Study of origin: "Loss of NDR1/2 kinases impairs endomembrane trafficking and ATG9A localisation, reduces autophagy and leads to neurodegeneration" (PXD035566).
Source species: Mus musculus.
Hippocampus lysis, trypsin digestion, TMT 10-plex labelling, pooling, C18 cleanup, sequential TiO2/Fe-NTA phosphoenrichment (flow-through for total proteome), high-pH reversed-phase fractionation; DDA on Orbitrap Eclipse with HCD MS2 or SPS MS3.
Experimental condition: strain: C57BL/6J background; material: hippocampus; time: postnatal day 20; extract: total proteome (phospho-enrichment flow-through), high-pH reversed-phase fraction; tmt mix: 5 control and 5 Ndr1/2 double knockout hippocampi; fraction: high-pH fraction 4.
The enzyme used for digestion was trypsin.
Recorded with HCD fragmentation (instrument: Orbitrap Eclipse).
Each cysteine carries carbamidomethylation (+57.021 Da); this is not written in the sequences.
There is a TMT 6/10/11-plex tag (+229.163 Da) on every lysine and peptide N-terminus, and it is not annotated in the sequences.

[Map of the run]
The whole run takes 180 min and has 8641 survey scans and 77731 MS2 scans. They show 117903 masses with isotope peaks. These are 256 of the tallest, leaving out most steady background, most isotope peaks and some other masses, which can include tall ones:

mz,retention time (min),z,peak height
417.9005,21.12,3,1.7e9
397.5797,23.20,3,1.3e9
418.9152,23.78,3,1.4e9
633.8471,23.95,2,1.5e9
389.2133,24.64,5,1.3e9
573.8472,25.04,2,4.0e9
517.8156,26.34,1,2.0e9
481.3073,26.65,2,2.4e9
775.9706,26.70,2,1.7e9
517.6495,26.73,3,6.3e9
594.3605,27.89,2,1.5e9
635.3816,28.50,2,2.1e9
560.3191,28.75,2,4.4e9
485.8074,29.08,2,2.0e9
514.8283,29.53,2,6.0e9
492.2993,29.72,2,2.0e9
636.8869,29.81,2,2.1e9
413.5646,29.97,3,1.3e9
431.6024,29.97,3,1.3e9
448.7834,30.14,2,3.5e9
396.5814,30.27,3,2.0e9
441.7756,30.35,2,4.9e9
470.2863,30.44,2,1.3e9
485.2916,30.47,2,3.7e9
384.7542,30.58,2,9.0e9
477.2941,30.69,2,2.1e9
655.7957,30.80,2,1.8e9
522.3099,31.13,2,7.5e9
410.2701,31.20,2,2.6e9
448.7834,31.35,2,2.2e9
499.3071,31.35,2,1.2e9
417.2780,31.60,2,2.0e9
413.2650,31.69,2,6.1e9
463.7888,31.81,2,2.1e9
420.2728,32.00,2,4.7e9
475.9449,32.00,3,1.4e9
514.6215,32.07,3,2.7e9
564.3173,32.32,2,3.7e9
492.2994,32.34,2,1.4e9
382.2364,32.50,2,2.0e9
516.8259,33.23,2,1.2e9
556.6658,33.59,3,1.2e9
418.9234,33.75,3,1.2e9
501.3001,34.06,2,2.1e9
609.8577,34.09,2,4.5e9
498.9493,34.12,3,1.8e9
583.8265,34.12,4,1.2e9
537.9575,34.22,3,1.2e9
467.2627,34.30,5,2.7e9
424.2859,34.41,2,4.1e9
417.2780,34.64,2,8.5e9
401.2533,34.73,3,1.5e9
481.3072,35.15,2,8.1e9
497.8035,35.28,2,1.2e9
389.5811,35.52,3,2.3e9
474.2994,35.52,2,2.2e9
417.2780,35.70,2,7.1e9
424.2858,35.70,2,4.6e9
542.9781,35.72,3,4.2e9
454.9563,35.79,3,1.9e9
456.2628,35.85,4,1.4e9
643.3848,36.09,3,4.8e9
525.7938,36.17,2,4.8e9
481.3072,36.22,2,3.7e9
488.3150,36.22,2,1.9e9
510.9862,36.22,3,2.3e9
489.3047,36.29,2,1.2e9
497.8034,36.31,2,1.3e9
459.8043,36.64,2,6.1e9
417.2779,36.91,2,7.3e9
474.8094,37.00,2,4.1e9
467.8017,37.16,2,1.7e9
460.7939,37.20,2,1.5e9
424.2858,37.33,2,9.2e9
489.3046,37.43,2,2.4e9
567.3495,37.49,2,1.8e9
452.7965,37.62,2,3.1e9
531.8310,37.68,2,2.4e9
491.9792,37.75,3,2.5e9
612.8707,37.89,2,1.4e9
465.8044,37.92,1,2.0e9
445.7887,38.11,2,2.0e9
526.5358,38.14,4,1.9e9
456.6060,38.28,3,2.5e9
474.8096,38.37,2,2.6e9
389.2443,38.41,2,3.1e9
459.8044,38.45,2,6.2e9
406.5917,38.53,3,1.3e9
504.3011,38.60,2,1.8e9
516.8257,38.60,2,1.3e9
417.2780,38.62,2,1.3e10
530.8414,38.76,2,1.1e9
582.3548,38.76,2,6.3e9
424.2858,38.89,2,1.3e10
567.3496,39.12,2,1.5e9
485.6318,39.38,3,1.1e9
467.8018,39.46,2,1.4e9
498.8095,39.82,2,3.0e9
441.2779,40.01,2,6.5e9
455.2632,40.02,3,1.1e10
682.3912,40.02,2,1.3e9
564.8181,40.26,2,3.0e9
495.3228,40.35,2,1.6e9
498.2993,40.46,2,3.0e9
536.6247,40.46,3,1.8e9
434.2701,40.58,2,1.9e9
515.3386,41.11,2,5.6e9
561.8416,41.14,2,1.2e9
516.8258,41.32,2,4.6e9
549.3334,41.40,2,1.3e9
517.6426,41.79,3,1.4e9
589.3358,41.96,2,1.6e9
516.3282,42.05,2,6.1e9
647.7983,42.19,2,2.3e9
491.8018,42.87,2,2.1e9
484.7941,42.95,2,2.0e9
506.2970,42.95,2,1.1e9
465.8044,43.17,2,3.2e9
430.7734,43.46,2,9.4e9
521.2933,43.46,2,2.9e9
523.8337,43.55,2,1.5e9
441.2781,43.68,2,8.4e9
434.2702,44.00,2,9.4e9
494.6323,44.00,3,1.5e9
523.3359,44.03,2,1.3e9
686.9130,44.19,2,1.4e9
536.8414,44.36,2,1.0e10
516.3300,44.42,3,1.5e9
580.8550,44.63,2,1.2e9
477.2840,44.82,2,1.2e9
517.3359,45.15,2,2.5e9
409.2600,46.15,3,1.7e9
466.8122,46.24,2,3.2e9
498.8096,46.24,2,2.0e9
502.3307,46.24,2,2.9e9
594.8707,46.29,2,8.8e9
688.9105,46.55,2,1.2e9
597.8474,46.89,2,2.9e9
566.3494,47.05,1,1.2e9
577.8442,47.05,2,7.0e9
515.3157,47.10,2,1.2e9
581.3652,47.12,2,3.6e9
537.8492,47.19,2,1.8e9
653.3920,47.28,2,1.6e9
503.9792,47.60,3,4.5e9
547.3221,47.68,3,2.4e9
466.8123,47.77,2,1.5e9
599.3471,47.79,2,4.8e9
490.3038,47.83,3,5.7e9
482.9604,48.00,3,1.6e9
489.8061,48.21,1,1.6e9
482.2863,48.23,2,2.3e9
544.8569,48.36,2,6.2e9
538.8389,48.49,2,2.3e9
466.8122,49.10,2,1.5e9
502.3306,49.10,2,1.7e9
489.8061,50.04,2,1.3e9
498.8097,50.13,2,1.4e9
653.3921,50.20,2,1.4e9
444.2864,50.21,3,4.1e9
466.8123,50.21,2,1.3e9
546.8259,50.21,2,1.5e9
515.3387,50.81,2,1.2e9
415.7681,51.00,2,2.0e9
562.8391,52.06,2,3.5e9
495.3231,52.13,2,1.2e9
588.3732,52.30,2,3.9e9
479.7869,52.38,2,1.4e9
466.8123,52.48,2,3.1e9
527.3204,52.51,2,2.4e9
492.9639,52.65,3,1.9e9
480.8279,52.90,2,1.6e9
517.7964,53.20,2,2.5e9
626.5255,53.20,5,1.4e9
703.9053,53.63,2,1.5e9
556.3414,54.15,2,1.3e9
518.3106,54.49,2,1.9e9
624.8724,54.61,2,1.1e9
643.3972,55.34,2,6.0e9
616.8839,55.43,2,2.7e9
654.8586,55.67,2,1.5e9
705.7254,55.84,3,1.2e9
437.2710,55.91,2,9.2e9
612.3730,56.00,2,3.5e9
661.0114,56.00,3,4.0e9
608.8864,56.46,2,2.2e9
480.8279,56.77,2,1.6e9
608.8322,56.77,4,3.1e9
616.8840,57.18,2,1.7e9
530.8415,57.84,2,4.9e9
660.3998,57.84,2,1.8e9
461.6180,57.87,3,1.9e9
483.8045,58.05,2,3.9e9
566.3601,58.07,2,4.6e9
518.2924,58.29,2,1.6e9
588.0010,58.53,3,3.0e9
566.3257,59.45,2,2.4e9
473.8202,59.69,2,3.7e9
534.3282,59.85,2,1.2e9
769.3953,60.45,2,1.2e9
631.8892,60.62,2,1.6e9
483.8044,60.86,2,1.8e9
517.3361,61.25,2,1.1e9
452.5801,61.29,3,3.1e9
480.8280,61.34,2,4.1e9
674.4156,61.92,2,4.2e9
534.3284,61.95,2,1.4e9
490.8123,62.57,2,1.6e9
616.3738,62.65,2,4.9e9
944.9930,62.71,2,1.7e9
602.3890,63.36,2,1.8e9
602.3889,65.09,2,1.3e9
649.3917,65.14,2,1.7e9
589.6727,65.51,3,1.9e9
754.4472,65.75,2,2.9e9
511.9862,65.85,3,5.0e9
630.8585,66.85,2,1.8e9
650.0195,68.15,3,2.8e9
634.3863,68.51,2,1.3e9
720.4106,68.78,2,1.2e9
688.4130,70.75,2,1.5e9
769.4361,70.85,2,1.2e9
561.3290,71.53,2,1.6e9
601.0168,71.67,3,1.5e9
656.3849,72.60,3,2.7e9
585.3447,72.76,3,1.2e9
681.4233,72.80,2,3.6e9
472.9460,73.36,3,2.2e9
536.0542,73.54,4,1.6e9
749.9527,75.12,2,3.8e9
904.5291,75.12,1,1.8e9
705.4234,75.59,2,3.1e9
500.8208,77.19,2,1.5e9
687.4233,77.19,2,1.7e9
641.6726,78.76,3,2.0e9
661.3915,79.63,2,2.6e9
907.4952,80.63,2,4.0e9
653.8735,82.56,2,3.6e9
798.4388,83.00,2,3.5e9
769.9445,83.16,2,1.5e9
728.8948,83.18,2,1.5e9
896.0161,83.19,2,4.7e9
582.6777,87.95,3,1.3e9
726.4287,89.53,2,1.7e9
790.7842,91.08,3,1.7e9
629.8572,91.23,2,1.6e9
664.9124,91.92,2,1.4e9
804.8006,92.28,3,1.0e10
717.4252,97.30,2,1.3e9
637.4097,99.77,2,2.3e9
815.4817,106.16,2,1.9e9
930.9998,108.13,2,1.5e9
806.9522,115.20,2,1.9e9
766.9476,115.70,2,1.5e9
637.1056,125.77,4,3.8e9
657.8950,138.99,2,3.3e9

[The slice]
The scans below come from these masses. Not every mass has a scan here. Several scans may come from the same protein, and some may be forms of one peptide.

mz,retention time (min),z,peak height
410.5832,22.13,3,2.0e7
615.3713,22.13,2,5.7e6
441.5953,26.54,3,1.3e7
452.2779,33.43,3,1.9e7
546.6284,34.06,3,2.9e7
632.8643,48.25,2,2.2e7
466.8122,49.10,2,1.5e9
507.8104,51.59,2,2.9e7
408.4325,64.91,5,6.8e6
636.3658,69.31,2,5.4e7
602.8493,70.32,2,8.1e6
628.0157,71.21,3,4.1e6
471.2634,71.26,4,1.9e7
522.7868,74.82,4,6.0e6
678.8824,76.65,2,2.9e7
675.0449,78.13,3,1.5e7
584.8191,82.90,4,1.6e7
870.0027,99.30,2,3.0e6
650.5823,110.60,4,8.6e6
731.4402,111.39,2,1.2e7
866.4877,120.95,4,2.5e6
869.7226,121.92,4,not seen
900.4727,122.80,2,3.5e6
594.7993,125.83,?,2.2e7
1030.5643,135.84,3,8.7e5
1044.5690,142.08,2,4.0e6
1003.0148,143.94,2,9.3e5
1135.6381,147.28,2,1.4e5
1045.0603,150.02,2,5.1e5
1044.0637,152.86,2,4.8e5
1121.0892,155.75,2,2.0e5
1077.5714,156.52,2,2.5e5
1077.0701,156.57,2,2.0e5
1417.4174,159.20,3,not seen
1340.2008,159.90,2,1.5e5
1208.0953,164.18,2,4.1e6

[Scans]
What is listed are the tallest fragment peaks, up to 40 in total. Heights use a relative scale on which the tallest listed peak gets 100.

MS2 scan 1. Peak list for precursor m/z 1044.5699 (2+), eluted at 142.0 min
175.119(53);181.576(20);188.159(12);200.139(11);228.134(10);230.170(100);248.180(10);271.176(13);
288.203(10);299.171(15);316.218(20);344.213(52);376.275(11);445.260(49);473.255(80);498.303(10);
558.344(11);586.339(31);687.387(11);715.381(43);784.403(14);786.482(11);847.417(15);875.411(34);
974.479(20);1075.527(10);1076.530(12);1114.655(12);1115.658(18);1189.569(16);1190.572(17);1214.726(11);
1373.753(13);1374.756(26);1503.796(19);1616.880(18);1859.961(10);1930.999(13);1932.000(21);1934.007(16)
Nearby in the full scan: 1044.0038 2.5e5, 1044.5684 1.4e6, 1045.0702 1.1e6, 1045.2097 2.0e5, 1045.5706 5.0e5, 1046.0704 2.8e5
Peak assignments:
175.119 y1
288.203 y2
786.482 y7
1114.655 y10
1373.753 y12
687.387 y12 2+
344.213 b1
473.255 b2
586.339 b3
715.381 b4
875.411 b5
974.479 b6
1075.527 b7
1189.569 b8
271.176 y2-NH3
498.303 y4-NH3
316.218 a1
445.260 a2
558.344 a3
847.417 a5
200.139 int(NI-CO)
228.134 int(NI)
299.171 int(LAN)
230.170 intact tag
1076.530 b7 isotope
1190.572 b8 isotope
Rank 1: NELECVTNISLANIIR [very high]

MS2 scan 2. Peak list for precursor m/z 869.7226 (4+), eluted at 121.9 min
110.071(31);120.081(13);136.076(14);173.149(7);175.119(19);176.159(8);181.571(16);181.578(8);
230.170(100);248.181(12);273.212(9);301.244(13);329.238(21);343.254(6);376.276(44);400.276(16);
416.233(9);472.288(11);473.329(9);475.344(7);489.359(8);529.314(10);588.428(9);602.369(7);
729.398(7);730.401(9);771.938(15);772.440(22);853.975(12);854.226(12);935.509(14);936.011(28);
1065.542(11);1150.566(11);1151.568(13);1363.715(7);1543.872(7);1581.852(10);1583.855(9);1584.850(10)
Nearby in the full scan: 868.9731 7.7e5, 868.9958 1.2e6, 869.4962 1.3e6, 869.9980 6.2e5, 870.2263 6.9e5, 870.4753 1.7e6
Peak assignments:
175.119 y1
329.238 b1
771.938 b12 2+
472.288 y4-CH4SO
301.244 a1
230.170 intact tag
772.440 b12 2+ isotope
Rank 1: VDRLSVSVTQLDPKEEELSLQDITM(ox)R [low]

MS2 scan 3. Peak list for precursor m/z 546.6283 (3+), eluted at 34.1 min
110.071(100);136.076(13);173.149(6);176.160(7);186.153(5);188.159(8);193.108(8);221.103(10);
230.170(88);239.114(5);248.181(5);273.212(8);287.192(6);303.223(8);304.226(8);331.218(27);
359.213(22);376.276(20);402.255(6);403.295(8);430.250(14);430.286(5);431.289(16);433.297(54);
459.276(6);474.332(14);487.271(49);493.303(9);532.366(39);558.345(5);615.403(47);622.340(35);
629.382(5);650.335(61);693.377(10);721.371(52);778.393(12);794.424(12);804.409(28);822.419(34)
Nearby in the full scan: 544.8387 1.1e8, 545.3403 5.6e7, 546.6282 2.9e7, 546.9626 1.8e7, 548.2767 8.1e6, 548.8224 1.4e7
Peak assignments:
376.276 y1
433.297 y2
532.366 y3
359.213 b1
430.250 b2
487.271 b3
650.335 b4
721.371 b5
822.419 b6
615.403 y4-CH4SO
804.409 b6-H2O
331.218 a1
402.255 a2
459.276 a3
622.340 a4
693.377 a5
794.424 a6
221.103 int(TH-H2O)
239.114 int(TH)
110.071 imm(H)
136.076 imm(Y)
230.170 intact tag
Rank 1: EAGYATHM(ox)VGK [very high]

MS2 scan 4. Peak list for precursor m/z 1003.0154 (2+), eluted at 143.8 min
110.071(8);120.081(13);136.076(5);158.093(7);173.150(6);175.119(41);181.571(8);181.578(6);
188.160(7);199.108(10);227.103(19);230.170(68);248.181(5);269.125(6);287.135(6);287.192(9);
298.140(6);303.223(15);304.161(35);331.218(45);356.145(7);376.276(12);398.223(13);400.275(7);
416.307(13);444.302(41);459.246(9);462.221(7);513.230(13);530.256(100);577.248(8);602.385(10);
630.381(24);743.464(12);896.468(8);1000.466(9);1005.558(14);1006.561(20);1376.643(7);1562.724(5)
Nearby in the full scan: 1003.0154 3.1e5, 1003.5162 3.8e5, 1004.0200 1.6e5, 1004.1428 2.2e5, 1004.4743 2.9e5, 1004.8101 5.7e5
Peak assignments:
175.119 y1
304.161 y2
530.256 y4
1000.466 y8
331.218 b1
444.302 b2
630.381 b3
743.464 b4
1005.558 b6
158.093 y1-NH3
287.135 y2-NH3
513.230 y4-NH3
303.223 a1
416.307 a2
602.385 a3
199.108 int(PE-CO)
227.103 int(PE)
356.145 int(PEE)
120.081 imm(F)
230.170 intact tag
Rank 1: TLWLFDINQDPEER [very high]

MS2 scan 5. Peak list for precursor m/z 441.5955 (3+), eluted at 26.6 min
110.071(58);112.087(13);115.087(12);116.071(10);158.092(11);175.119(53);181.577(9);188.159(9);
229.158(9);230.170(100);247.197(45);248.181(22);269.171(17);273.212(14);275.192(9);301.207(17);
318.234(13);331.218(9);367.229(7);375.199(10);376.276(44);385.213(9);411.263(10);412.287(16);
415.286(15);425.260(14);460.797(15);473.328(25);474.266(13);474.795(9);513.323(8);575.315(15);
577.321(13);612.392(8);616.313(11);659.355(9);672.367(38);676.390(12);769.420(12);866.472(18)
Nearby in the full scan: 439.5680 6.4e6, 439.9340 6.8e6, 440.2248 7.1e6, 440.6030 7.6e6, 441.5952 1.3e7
Peak assignments:
175.119 y1
375.199 y3
474.266 y4
575.315 y5
672.367 y6
769.420 y7
385.213 y7 2+
866.472 y8
301.207 b1
229.158 b2 2+
425.260 b6 2+
474.795 b7 2+
158.092 y1-NH3
269.171 b3-NH3 2+
273.212 a1
112.087 imm(R-NH3)
230.170 intact tag
Rank 1: ARPPPTVAER [very high]

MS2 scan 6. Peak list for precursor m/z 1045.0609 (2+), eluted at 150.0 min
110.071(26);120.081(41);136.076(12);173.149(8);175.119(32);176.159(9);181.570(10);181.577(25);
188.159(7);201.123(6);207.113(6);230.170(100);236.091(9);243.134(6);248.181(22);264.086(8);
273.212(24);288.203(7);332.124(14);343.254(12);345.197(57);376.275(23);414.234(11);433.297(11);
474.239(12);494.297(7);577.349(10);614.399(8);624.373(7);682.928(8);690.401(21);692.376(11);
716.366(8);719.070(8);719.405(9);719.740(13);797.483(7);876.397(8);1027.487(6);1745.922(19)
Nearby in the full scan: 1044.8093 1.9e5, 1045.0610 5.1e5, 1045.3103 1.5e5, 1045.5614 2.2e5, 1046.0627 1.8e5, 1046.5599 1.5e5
Compared with scan 1, the neutral mass is about 0.98 Da heavier. Shared peaks include scan 1's y1 and y2. Moved by the same mass: that scan's b1 to 345.197, b2 to 474.239, b4 to 716.366, b5 to 876.397.
Peak assignments:
175.119 y1
288.203 y2
345.197 b1
474.239 b2
716.366 b4
876.397 b5
230.170 intact tag
Rank 1: N(deam)ELECVTNISLANIIR [high]

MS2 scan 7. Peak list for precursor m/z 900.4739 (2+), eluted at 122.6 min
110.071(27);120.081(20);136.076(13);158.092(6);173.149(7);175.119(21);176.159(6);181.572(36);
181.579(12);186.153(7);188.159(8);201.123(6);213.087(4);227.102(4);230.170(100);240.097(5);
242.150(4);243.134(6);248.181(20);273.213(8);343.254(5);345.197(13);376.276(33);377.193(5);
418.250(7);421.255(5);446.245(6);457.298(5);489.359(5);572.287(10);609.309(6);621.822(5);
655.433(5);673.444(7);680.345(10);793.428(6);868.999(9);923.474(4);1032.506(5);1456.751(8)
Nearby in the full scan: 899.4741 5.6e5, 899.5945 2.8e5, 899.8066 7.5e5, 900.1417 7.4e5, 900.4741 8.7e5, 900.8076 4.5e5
Peak assignments:
175.119 y1
421.255 y3
345.197 b1
446.245 b2
609.309 b3
680.345 b4
793.428 b5
158.092 y1-NH3
418.250 a2
120.081 imm(F)
136.076 imm(Y)
230.170 intact tag
Rank 1: DTYALEQSLEFVR [high]

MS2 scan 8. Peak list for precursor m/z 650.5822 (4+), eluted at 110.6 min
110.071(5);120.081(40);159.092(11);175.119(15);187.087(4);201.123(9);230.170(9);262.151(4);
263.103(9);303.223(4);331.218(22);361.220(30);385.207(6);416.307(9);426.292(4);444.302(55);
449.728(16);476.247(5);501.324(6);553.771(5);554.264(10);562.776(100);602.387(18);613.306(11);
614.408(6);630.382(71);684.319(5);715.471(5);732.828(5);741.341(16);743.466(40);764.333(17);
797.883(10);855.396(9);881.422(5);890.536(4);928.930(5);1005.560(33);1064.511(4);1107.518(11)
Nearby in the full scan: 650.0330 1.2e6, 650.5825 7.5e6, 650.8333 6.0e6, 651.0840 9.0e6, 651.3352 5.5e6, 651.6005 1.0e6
Against scan 4, this peptide measures about 594.28 Da heavier. Recurring here: that scan's b1, b2, b3, b4, b6 and y1.
Peak assignments:
175.119 y1
262.151 y2
361.220 y3
476.247 y4
613.306 y5
385.207 y6 2+
449.728 y7 2+
562.776 y9 2+
684.319 y11 2+
741.341 y12 2+
797.883 y13 2+
855.396 y14 2+
928.930 y15 2+
331.218 b1
444.302 b2
630.382 b3
743.466 b4
890.536 b5
1005.560 b6
881.422 y7-NH3
1107.518 y9-NH3
553.771 y9-H2O 2+
554.264 y9-NH3 2+
732.828 y12-NH3 2+
426.292 b2-H2O
303.223 a1
416.307 a2
602.387 a3
715.471 a4
263.103 int(FD)
764.333 int(PEERHD)
110.071 imm(H)
120.081 imm(F)
159.092 imm(W)
230.170 intact tag
Rank 1: TLWLFDINQDPEERHDVSR [very high]

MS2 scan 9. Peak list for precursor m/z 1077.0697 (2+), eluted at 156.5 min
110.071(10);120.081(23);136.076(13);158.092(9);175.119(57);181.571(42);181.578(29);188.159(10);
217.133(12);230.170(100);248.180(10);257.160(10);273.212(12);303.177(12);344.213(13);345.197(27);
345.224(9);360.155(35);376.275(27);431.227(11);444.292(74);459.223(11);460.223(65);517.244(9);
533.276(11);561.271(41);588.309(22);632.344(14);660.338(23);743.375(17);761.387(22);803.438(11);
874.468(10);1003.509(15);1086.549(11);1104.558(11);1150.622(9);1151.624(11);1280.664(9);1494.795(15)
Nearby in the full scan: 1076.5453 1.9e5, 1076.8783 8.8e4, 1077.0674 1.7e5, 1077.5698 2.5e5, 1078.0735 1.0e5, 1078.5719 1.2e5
Peak assignments:
175.119 y1
345.224 y3
444.292 y4
803.438 y7
1150.622 y10
345.197 b1
460.223 b2
561.271 b3
660.338 b4
761.387 b5
874.468 b6
1003.509 b7
1104.558 b8
158.092 y1-NH3
257.160 y2-NH3
743.375 b5-H2O
1086.549 b8-H2O
533.276 a3
632.344 a4
360.155 int(PFD)
459.223 int(PFDV)
120.081 imm(F)
230.170 intact tag
1151.624 y10 isotope
Rank 1: DDTVTIETVFPFDVAVR [very high]

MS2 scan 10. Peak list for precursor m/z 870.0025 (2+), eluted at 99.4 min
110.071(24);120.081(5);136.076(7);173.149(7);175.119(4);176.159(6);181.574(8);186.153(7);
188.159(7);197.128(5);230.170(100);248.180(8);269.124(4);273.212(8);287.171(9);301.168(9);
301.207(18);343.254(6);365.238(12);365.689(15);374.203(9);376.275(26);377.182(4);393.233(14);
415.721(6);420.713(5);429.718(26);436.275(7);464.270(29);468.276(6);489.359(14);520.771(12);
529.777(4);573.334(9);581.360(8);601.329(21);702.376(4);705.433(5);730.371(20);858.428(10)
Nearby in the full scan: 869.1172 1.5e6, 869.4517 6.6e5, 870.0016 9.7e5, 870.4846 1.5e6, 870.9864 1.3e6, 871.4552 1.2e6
Peak assignments:
376.275 y1
489.359 y2
705.433 y4
393.233 b1
436.275 y6-H2O 2+
573.334 y9-NH3 2+
365.238 a1
136.076 imm(Y)
230.170 intact tag
Rank 1: YPSSVSAITDIK [high]

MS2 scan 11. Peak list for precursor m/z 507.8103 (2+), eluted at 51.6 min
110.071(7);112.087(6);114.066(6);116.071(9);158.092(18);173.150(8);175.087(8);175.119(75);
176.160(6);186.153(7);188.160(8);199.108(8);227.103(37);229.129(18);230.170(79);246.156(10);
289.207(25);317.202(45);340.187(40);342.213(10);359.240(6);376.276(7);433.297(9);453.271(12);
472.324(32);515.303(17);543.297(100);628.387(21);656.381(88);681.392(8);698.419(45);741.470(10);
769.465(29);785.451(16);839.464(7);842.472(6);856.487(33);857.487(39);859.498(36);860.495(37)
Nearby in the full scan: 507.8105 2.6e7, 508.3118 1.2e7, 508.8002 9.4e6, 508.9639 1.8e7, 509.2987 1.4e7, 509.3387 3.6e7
Peak assignments:
175.119 y1
246.156 y2
359.240 y3
472.324 y4
698.419 y6
317.202 b1
543.297 b3
656.381 b4
769.465 b5
158.092 y1-NH3
229.129 y2-NH3
342.213 y3-NH3
681.392 y6-NH3
289.207 a1
515.303 a3
628.387 a4
741.470 a5
199.108 int(PE-CO)
227.103 int(PE)
340.187 int(PEL)
453.271 int(PELL)
112.087 imm(R-NH3)
230.170 intact tag
Rank 1: SPELLAR [very high]

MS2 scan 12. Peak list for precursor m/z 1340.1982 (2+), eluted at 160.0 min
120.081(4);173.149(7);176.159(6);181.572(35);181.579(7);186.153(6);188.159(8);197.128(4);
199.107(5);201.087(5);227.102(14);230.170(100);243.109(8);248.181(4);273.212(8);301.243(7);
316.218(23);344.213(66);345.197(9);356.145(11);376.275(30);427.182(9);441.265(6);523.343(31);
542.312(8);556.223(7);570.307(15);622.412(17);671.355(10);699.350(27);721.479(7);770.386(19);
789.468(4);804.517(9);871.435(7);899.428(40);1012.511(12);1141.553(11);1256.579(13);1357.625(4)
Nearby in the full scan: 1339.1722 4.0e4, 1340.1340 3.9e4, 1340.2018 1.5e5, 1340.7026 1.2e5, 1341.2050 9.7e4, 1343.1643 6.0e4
Peak assignments:
376.275 y1
523.343 y2
622.412 y3
721.479 y4
344.213 b1
441.265 b2
570.307 b3
699.350 b4
770.386 b5
899.428 b6
1012.511 b7
1141.553 b8
1256.579 b9
1357.625 b10
804.517 y5-CH4SO
316.218 a1
542.312 a3
671.355 a4
871.435 a6
199.107 int(PE-CO)
201.087 int(EA)
227.102 int(PE)
243.109 int(NQ)
356.145 int(PEE)
427.182 int(PEEA)
556.223 int(PEEAE)
120.081 imm(F)
230.170 intact tag
Rank 1: NPEEAELEDTLNQVM(ox)VVFK [very high]

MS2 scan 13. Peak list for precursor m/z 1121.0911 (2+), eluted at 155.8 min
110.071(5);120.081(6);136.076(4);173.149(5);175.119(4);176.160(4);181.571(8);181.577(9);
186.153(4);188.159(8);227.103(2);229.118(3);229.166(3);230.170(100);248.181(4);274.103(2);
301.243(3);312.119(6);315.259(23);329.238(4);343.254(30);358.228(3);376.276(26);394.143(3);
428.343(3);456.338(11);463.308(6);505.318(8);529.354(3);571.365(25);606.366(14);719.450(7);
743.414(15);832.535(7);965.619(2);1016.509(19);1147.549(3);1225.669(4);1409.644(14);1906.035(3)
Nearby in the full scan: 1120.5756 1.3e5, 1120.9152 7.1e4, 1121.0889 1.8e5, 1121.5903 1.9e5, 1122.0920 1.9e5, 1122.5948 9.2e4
Peak assignments:
376.276 y1
505.318 y2
606.366 y3
719.450 y4
832.535 y5
1225.669 y8
343.254 b1
456.338 b2
571.365 b3
743.414 b5
1016.509 b8
1147.549 b9
1409.644 b11
315.259 a1
428.343 a2
229.118 int(ID)
274.103 int(DGT)
394.143 int(DMF)
120.081 imm(F)
230.170 intact tag
Rank 1: IIDGDGTDMFDIITEK [very high]

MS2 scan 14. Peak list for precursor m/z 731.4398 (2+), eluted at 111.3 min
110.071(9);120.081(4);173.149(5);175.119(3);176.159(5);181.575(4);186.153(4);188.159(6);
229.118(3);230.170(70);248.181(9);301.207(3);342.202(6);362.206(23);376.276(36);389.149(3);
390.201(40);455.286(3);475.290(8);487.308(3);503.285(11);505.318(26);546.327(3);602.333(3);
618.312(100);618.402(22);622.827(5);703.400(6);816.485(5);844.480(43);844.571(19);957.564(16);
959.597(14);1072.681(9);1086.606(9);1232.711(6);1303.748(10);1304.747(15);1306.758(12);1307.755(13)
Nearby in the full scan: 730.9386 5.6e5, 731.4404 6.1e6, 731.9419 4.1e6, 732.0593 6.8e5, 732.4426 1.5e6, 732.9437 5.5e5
Peak assignments:
376.276 y1
505.318 y2
618.402 y3
844.571 y5
959.597 y6
1072.681 y7
390.201 b1
503.285 b2
618.312 b3
844.480 b5
957.564 b6
1086.606 b7
487.308 y2-H2O
362.206 a1
475.290 a2
816.485 a5
229.118 int(ID)
342.202 int(IDI)
455.286 int(IDIL)
230.170 intact tag
Rank 1: CIDILIEK [very high]

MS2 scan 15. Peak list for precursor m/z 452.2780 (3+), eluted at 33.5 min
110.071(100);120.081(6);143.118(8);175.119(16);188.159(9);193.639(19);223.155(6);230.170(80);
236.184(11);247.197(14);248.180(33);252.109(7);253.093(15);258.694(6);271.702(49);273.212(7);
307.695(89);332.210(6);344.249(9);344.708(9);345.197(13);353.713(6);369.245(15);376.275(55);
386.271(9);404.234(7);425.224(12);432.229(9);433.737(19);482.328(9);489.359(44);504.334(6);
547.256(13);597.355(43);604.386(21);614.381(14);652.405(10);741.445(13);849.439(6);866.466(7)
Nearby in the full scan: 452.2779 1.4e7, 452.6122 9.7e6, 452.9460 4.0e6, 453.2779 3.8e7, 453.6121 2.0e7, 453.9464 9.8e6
Peak assignments:
376.275 y1
489.359 y2
604.386 y3
741.445 y4
386.271 b1
193.639 b1 2+
614.381 b3
307.695 b3 2+
866.466 b5
433.737 b5 2+
482.328 b2-NH3
597.355 b3-NH3
849.439 b5-NH3
425.224 b5-NH3 2+
253.093 int(DH)
110.071 imm(H)
230.170 intact tag
Rank 1: RLDHDLK [very high]

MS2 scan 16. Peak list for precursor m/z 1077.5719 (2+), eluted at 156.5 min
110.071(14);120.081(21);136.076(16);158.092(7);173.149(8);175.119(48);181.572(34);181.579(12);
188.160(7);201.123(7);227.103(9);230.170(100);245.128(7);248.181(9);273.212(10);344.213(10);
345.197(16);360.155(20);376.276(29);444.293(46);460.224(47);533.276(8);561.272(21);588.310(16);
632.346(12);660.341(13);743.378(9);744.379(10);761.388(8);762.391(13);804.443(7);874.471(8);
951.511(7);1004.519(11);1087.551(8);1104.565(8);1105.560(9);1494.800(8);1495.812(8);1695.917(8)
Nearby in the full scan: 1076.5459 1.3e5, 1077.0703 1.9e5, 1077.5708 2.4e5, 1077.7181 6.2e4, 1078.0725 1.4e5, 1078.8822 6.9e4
Peak assignments:
175.119 y1
444.293 y4
345.197 b1
460.224 b2
561.272 b3
660.341 b4
761.388 b5
874.471 b6
1104.565 b8
158.092 y1-NH3
743.378 b5-H2O
533.276 a3
632.346 a4
360.155 int(PFD)
120.081 imm(F)
230.170 intact tag
744.379 b5-H2O isotope
762.391 b5 isotope
1105.560 b8 isotope
Rank 1: DDTVTIETVFPFDVAVR at M+1 [very high]

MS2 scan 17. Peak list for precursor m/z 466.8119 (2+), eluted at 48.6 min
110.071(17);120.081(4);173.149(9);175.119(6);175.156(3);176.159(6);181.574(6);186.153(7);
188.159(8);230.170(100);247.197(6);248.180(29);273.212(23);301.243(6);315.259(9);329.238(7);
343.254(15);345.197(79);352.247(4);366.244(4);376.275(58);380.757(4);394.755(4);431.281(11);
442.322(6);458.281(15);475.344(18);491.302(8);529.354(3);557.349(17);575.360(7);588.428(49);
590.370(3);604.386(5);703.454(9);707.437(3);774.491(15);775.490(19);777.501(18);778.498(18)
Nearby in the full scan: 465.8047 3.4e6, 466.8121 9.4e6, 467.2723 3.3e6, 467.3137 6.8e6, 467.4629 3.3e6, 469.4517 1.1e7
Peak assignments: no ion series assigned
Rank 1: unidentified

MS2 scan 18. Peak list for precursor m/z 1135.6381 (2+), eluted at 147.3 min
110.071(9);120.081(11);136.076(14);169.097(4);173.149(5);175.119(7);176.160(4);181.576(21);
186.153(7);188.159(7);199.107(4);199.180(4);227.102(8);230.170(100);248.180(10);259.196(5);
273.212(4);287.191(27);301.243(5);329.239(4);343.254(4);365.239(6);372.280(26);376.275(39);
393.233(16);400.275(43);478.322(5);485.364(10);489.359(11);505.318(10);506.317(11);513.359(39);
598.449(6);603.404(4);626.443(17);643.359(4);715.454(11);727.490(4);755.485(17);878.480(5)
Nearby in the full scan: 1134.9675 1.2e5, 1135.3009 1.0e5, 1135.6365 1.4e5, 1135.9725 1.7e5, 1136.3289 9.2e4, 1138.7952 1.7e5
Peak assignments:
376.275 y1
505.318 y2
393.233 b1
506.317 b2
878.480 b6
365.239 a1
478.322 a2
120.081 imm(F)
136.076 imm(Y)
230.170 intact tag
Rank 1: YILSGDGAGTLFIIDEK [high]

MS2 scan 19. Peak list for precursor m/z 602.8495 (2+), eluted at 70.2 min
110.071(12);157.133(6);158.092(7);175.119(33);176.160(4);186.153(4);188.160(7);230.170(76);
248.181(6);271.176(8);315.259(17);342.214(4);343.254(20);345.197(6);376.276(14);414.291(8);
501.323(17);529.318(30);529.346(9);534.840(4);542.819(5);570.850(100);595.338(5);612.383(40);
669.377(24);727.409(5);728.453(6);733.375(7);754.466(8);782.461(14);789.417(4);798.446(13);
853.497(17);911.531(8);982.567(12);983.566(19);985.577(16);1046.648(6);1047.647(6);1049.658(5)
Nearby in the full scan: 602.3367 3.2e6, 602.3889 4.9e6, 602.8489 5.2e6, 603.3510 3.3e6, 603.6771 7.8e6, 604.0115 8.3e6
Peak assignments:
175.119 y1
529.346 y5
343.254 b1
414.291 b2
529.318 b3
733.375 b5
158.092 y1-NH3
271.176 y2-NH3
342.214 y3-NH3
612.383 y6-CH4SO
727.409 y7-CH4SO
798.446 y8-CH4SO
669.377 b5-CH4SO
782.461 b6-CH4SO
853.497 b7-CH4SO
315.259 a1
501.323 a3
570.850 parent-CH4SO 2+
230.170 intact tag
Rank 1: LADM(ox)GIAIR [very high]

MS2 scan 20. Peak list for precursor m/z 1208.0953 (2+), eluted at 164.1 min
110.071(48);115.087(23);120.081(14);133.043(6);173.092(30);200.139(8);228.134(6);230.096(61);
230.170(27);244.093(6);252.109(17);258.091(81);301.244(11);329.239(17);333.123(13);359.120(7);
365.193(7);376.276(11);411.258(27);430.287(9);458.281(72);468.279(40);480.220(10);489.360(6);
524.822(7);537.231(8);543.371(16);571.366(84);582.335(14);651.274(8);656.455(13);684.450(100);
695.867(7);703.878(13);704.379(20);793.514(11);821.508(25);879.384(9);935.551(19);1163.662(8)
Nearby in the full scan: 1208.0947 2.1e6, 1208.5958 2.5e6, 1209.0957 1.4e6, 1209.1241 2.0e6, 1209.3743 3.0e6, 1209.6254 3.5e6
Peak assignments:
173.092 y2
333.123 y3
329.239 b1
458.281 b2
571.366 b3
684.450 b4
821.508 b5
935.551 b6
1163.662 b8
703.878 b10 2+
301.244 a1
430.287 a2
543.371 a3
656.455 a4
793.514 a5
200.139 int(NI-CO)
228.134 int(NI)
230.096 int(PC-CO)
244.093 int(DQ)
252.109 int(HN)
258.091 int(PC)
359.120 int(DQD)
365.193 int(LHN)
480.220 int(HNID)
110.071 imm(H)
120.081 imm(F)
133.043 imm(C(cam))
230.170 intact tag
704.379 b10 2+ isotope
Rank 1: VELLHNIDQDFFDGLPCPG [very high]

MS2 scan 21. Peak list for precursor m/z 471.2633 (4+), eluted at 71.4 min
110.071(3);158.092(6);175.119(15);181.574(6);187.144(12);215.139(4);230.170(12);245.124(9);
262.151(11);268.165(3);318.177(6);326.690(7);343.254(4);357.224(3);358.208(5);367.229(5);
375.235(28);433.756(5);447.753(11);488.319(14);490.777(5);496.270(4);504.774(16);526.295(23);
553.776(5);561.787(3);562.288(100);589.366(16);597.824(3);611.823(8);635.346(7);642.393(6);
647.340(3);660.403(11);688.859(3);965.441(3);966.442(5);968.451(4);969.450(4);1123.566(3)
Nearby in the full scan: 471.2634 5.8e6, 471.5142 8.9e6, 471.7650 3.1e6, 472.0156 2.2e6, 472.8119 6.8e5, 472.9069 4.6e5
Peak assignments:
175.119 y1
262.151 y2
375.235 y3
488.319 y4
589.366 y5
660.403 y6
367.229 b1
496.270 b2
326.690 b3 2+
447.753 b5 2+
504.774 b6 2+
1123.566 b7
562.288 b7 2+
611.823 b8 2+
647.340 b9 2+
158.092 y1-NH3
245.124 y2-NH3
357.224 y3-H2O
358.208 y3-NH3
642.393 y6-H2O
635.346 b3-NH3
318.177 b3-NH3 2+
553.776 b7-NH3 2+
688.859 b10-H2O 2+
187.144 int(TI-CO)
215.139 int(TI)
110.071 imm(H)
230.170 intact tag
Rank 1: HERIENDVATILSR [very high]

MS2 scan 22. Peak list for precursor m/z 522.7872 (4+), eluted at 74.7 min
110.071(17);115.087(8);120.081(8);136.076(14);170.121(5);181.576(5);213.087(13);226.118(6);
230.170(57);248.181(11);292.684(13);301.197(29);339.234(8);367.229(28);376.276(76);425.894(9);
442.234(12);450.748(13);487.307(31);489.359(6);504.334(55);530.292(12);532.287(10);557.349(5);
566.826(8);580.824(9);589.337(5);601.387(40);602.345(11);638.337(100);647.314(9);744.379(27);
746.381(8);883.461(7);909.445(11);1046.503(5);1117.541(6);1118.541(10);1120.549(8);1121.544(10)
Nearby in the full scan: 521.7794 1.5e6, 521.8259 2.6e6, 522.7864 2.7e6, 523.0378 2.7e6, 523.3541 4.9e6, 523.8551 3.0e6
Peak assignments:
376.276 y1
504.334 y2
601.387 y3
301.197 y3 2+
367.229 b1
530.292 b2
450.748 b5 2+
580.824 b7 2+
638.337 b8 2+
425.894 b8 3+
487.307 y2-NH3
292.684 y3-NH3 2+
883.461 b5-NH3
442.234 b5-NH3 2+
339.234 a1
213.087 int(DP)
226.118 int(PQ)
532.287 int(DRLF)
110.071 imm(H)
120.081 imm(F)
136.076 imm(Y)
230.170 intact tag
Rank 1: HYVDRLFDPDPQK [very high]

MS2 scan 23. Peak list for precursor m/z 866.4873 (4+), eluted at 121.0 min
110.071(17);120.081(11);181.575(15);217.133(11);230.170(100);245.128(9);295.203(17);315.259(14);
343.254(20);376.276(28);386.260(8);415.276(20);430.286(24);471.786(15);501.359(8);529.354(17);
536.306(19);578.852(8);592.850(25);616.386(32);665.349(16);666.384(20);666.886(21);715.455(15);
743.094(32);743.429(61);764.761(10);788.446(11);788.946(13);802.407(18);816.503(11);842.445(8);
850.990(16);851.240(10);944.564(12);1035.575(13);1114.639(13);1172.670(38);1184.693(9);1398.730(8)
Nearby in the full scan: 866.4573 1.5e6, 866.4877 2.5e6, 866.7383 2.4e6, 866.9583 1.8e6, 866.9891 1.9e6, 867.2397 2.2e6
Peak assignments:
376.276 y1
343.254 b1
430.286 b2
529.354 b3
616.386 b4
715.455 b5
816.503 b6
944.564 b7
1172.670 b9
315.259 a1
501.359 a3
842.445 int(PKEEE)
230.170 intact tag
Rank 1: LSVSVTQLDPKEEELSLQDITM(ox)RK [high]

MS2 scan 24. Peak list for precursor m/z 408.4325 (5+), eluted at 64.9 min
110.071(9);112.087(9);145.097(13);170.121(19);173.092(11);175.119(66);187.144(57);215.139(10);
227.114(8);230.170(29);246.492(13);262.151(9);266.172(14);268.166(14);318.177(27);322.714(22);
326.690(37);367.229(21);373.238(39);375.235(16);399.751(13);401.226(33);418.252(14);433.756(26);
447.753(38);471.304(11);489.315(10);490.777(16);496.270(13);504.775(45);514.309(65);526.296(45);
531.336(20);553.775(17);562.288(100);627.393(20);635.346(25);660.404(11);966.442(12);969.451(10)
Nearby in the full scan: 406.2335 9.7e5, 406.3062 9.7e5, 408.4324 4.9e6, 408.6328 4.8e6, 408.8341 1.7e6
Relative to scan 21, the neutral mass is about 156.10 Da heavier. Recurring here: scan 21's b1, b2, b3 2+, b5 2+, b6 2+, b7 2+ and y1. Moved by the same mass: that scan's y2 to 418.252 (y3 here), y3 to 531.336 (y4 here).
Peak assignments:
175.119 y1
418.252 y3
531.336 y4
266.172 y4 2+
322.714 y5 2+
373.238 y6 2+
367.229 b1
496.270 b2
326.690 b3 2+
447.753 b5 2+
504.775 b6 2+
562.288 b7 2+
401.226 y3-NH3
514.309 y4-NH3
627.393 y5-NH3
399.751 y7-H2O 2+
635.346 b3-NH3
318.177 b3-NH3 2+
553.775 b7-NH3 2+
145.097 int(AT-CO)
173.092 int(AT)
187.144 int(TI-CO)
215.139 int(TI)
110.071 imm(H)
112.087 imm(R-NH3)
230.170 intact tag
Rank 1: HERIENDVATILSRR [very high]

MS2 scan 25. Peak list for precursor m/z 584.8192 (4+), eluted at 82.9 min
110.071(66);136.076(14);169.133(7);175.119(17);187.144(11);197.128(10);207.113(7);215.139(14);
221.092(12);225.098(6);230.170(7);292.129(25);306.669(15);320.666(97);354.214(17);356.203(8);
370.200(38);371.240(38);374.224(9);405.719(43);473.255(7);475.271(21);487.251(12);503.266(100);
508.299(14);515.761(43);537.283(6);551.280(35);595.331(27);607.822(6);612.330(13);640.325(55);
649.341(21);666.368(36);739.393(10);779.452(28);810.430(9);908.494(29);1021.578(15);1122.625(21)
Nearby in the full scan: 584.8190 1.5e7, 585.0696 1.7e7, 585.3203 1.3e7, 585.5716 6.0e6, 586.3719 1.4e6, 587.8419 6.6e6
Peak assignments:
175.119 y1
371.240 y3
508.299 y4
595.331 y5
666.368 y6
779.452 y7
908.494 y8
1021.578 y9
1122.625 y10
374.224 b2
503.266 b3
640.325 b4
320.666 b4 2+
739.393 b5
370.200 b5 2+
810.430 b6
405.719 b6 2+
487.251 b7 2+
515.761 b8 2+
551.280 b9 2+
607.822 b10 2+
354.214 y3-NH3
649.341 y6-NH3
475.271 a3
612.330 a4
169.133 int(PV-CO)
187.144 int(IT-CO)
197.128 int(PV)
215.139 int(IT)
221.092 int(YG)
225.098 int(SH)
292.129 int(AYG)
110.071 imm(H)
136.076 imm(Y)
230.170 intact tag
Rank 1: GSEHVAYGAITLELASHPVR [very high]

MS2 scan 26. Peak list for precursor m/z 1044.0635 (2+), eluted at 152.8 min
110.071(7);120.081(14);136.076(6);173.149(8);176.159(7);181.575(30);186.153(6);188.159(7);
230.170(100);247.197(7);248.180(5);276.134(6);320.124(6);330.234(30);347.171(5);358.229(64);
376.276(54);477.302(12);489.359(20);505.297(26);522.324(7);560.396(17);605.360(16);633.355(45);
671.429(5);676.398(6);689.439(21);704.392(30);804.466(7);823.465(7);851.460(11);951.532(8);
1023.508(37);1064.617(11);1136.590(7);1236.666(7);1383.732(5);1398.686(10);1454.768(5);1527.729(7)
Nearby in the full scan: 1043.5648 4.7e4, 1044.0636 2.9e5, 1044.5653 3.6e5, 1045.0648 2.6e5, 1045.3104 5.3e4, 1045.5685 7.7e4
Peak assignments:
376.276 y1
489.359 y2
560.396 y3
689.439 y4
804.466 y5
951.532 y6
1064.617 y7
1236.666 y9
1383.732 y10
1454.768 y11
358.229 b1
505.297 b2
633.355 b3
704.392 b4
851.460 b5
1023.508 b7
1136.590 b8
1398.686 b10
1527.729 b11
671.429 y4-H2O
330.234 a1
477.302 a2
605.360 a3
676.398 a4
823.465 a5
276.134 int(FQ)
320.124 int(FGD)
347.171 int(FQA)
120.081 imm(F)
230.170 intact tag
Rank 1: QFQAFGDLFDEAIK [very high]

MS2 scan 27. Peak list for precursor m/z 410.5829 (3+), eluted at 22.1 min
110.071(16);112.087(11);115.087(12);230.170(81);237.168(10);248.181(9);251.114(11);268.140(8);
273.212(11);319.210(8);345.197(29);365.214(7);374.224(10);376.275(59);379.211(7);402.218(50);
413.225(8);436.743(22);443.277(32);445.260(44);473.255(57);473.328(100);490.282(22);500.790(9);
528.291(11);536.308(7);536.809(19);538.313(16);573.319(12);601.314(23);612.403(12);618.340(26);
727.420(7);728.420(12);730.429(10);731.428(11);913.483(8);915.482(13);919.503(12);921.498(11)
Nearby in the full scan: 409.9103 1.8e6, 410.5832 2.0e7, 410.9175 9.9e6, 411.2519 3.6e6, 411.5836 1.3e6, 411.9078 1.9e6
Peak assignments:
376.275 y1
473.328 y2
237.168 y2 2+
443.277 y6 2+
345.197 b1
402.218 b2
473.255 b3
601.314 b4
379.211 b5 2+
612.403 y3-NH3
374.224 a2
445.260 a3
573.319 a4
413.225 int(GAQR)
112.087 imm(R-NH3)
230.170 intact tag
Rank 1: N(deam)GAQRPK [very high]

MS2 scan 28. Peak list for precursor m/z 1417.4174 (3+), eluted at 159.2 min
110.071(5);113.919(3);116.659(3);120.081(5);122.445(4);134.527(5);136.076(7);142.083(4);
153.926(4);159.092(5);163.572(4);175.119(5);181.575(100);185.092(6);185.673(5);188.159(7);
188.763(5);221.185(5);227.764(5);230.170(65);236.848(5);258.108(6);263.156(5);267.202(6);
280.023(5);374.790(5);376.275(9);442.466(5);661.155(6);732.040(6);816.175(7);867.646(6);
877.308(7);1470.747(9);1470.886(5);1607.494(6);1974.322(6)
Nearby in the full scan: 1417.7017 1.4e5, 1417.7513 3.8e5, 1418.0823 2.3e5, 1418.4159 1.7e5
Peak assignments: no ion series assigned
Rank 1: no confident match

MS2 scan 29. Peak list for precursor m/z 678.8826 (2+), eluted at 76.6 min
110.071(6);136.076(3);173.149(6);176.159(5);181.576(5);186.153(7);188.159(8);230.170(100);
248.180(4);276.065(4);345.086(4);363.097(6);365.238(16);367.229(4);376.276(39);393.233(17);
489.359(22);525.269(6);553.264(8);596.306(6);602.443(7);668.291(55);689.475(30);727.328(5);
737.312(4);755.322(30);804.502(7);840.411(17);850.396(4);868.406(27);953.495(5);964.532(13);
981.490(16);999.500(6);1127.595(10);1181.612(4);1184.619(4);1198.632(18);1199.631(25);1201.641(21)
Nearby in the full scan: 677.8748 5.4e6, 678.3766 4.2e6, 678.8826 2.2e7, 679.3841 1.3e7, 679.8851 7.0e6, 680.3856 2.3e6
Peak assignments:
376.276 y1
489.359 y2
602.443 y3
689.475 y4
804.502 y5
964.532 y6
393.233 b1
553.264 b2
668.291 b3
755.322 b4
868.406 b5
981.490 b6
737.312 b4-H2O
850.396 b5-H2O
365.238 a1
525.269 a2
727.328 a4
840.411 a5
953.495 a6
276.065 int(CD)
345.086 int(CDS-H2O)
363.097 int(CDS)
136.076 imm(Y)
230.170 intact tag
Rank 1: YCDSLLK [very high]

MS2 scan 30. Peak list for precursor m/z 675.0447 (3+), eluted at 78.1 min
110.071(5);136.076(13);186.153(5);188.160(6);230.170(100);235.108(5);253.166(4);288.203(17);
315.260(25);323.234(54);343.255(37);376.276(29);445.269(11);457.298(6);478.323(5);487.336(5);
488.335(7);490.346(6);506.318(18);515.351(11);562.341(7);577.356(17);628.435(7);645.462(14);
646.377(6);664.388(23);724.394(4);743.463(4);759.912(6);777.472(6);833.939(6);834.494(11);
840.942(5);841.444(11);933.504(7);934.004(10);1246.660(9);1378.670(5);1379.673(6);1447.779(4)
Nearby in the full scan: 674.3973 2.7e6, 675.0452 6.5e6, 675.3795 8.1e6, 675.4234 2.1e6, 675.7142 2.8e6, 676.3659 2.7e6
Peak assignments:
376.276 y1
645.462 y3
323.234 y3 2+
445.269 y5 2+
1246.660 y9
840.942 y13 2+
343.255 b1
506.318 b2
577.356 b3
664.388 b4
777.472 b5
834.494 b6
1378.670 b11
515.351 y2-NH3
628.435 y3-NH3
743.463 y4-NH3
646.377 b4-H2O
315.260 a1
478.323 a2
235.108 int(YA)
136.076 imm(Y)
230.170 intact tag
1379.673 b11 isotope
Rank 1: LYASLGANDEDIRK [very high]

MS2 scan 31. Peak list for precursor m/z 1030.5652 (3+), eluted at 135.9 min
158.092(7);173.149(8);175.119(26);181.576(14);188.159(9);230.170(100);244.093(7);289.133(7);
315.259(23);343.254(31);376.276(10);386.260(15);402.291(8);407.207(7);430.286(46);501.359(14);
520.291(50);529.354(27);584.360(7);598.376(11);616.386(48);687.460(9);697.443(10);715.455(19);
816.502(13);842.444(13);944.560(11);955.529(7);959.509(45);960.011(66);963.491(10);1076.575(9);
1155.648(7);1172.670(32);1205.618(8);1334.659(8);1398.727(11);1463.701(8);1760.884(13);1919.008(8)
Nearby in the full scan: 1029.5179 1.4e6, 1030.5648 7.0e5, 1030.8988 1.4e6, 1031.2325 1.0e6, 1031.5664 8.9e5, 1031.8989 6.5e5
Relative to scan 23, this peptide measures about 373.25 Da lighter. The peaks in common include that scan's b1, b2, b3, b4, b5, b6, b7 and b9.
Peak assignments:
175.119 y1
407.207 y3
520.291 y4
963.491 y8
1076.575 y9
1205.618 y10
1334.659 y11
1463.701 y12
959.509 y14 2+
343.254 b1
430.286 b2
529.354 b3
616.386 b4
715.455 b5
816.502 b6
944.560 b7
1172.670 b9
158.092 y1-NH3
289.133 y2-NH3
598.376 b4-H2O
697.443 b5-H2O
1155.648 b9-NH3
315.259 a1
402.291 a2
501.359 a3
687.460 a5
244.093 int(QD)
584.360 int(PKE)
842.444 int(PKEEE)
955.529 int(PKEEEL)
230.170 intact tag
960.011 y14 2+ isotope
Rank 1: LSVSVTQLDPKEEELSLQDITMR [very high]

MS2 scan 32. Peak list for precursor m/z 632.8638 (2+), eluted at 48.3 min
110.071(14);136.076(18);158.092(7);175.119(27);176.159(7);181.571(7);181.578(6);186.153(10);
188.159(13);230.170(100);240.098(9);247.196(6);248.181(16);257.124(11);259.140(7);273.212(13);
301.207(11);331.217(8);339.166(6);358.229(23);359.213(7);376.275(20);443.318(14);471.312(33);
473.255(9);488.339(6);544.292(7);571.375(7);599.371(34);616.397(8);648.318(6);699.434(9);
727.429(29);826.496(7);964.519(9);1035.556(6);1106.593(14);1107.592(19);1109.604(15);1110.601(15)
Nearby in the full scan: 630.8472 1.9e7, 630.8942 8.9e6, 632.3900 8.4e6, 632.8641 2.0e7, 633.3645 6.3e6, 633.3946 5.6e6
Peak assignments:
175.119 y1
964.519 y8
301.207 b1
358.229 b2
471.312 b3
599.371 b4
727.429 b5
826.496 b6
158.092 y1-NH3
259.140 y2-NH3
273.212 a1
443.318 a3
571.375 a4
699.434 a5
136.076 imm(Y)
230.170 intact tag
Rank 1: AGIQQVYTR [very high]

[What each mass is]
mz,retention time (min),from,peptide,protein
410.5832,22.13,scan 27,N(deam)GAQRPK,Grm3
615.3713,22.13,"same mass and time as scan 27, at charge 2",N(deam)GAQRPK,Grm3
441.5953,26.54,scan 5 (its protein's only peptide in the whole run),ARPPPTVAER,Btbd17 (rests on one peptide)
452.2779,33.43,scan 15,RLDHDLK,Armc8
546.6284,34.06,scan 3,EAGYATHM(ox)VGK,Arsb
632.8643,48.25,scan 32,AGIQQVYTR,Cul1
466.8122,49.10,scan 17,unassigned,-
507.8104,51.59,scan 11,SPELLAR,Cul1
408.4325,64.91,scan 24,HERIENDVATILSRR,Wasf1
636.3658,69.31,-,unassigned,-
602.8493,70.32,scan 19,LADM(ox)GIAIR,Rtcb
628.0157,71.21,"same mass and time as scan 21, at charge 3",HERIENDVATILSR,Wasf1
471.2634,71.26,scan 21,HERIENDVATILSR,Wasf1
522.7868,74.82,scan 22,HYVDRLFDPDPQK,Armc8
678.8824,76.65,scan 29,YCDSLLK,Cul1
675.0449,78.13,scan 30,LYASLGANDEDIRK,Armc8
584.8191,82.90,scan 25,GSEHVAYGAITLELASHPVR,Grm3
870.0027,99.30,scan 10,YPSSVSAITDIK,Armc8
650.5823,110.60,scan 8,TLWLFDINQDPEERHDVSR,Arsb
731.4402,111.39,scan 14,CIDILIEK,Cul1
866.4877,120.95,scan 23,LSVSVTQLDPKEEELSLQDITM(ox)RK,Wasf1
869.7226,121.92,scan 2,VDRLSVSVTQLDPKEEELSLQDITM(ox)R (uncertain),"Wasf1, if the peptide is right"
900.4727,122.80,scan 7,DTYALEQSLEFVR,Grm3
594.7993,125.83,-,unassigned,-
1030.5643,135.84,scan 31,LSVSVTQLDPKEEELSLQDITMR,Wasf1
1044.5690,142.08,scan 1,NELECVTNISLANIIR,Wasf1
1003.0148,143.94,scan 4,TLWLFDINQDPEER,Arsb
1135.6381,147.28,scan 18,YILSGDGAGTLFIIDEK,Cdh10
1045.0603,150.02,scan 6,N(deam)ELECVTNISLANIIR,Wasf1
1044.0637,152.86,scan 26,QFQAFGDLFDEAIK,Trappc11
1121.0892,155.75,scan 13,IIDGDGTDMFDIITEK,Cdh10
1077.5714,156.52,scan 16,DDTVTIETVFPFDVAVR at M+1,Trappc11
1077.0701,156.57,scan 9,DDTVTIETVFPFDVAVR,Trappc11
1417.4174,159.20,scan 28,unassigned,-
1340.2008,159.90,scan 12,NPEEAELEDTLNQVM(ox)VVFK,Cul1
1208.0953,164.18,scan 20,VELLHNIDQDFFDGLPCPG,Arsb

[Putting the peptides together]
- Scans 1, 6, 21, 23, 24 and 31: 5 peptides of Actin-binding protein WASF1 (Wasf1, Q8R5H6). These scans cover residues 24-39, 76-99 and 524-538 of its 559 residues. Scan 2 may belong here too.
- Scans 3, 4, 8 and 20: 4 peptides of Arylsulfatase B (Arsb, P50429). These scans cover residues 136-146, 390-408 and 472-490 of its 534 residues.
- Scans 7, 25 and 27: 3 peptides of Metabotropic glutamate receptor 3 (Grm3, Q9QYS2). These scans cover residues 102-114, 312-331 and 675-681 of its 879 residues.
- Scans 9, 16 and 26: 2 peptides of Trafficking protein particle complex subunit 11 (Trappc11, B2RXC1). These scans cover residues 322-335 and 877-893 of its 1133 residues.
- Scans 10, 15, 22 and 30: 4 peptides of Armadillo repeat-containing protein 8 (Armc8, Q9DBR3). These scans cover residues 23-35, 334-352 and 364-377 of its 673 residues.
- Scans 11, 12, 14, 29 and 32: 5 peptides of Cullin-1 (Cul1, Q9WTX6). These scans cover residues 26-34, 418-431, 436-454 and 752-759 of its 776 residues.
- Scans 13 and 18: 2 peptides of Cadherin-10 (Cdh10, P70408). These scans cover residues 91-107 and 308-323 of its 788 residues.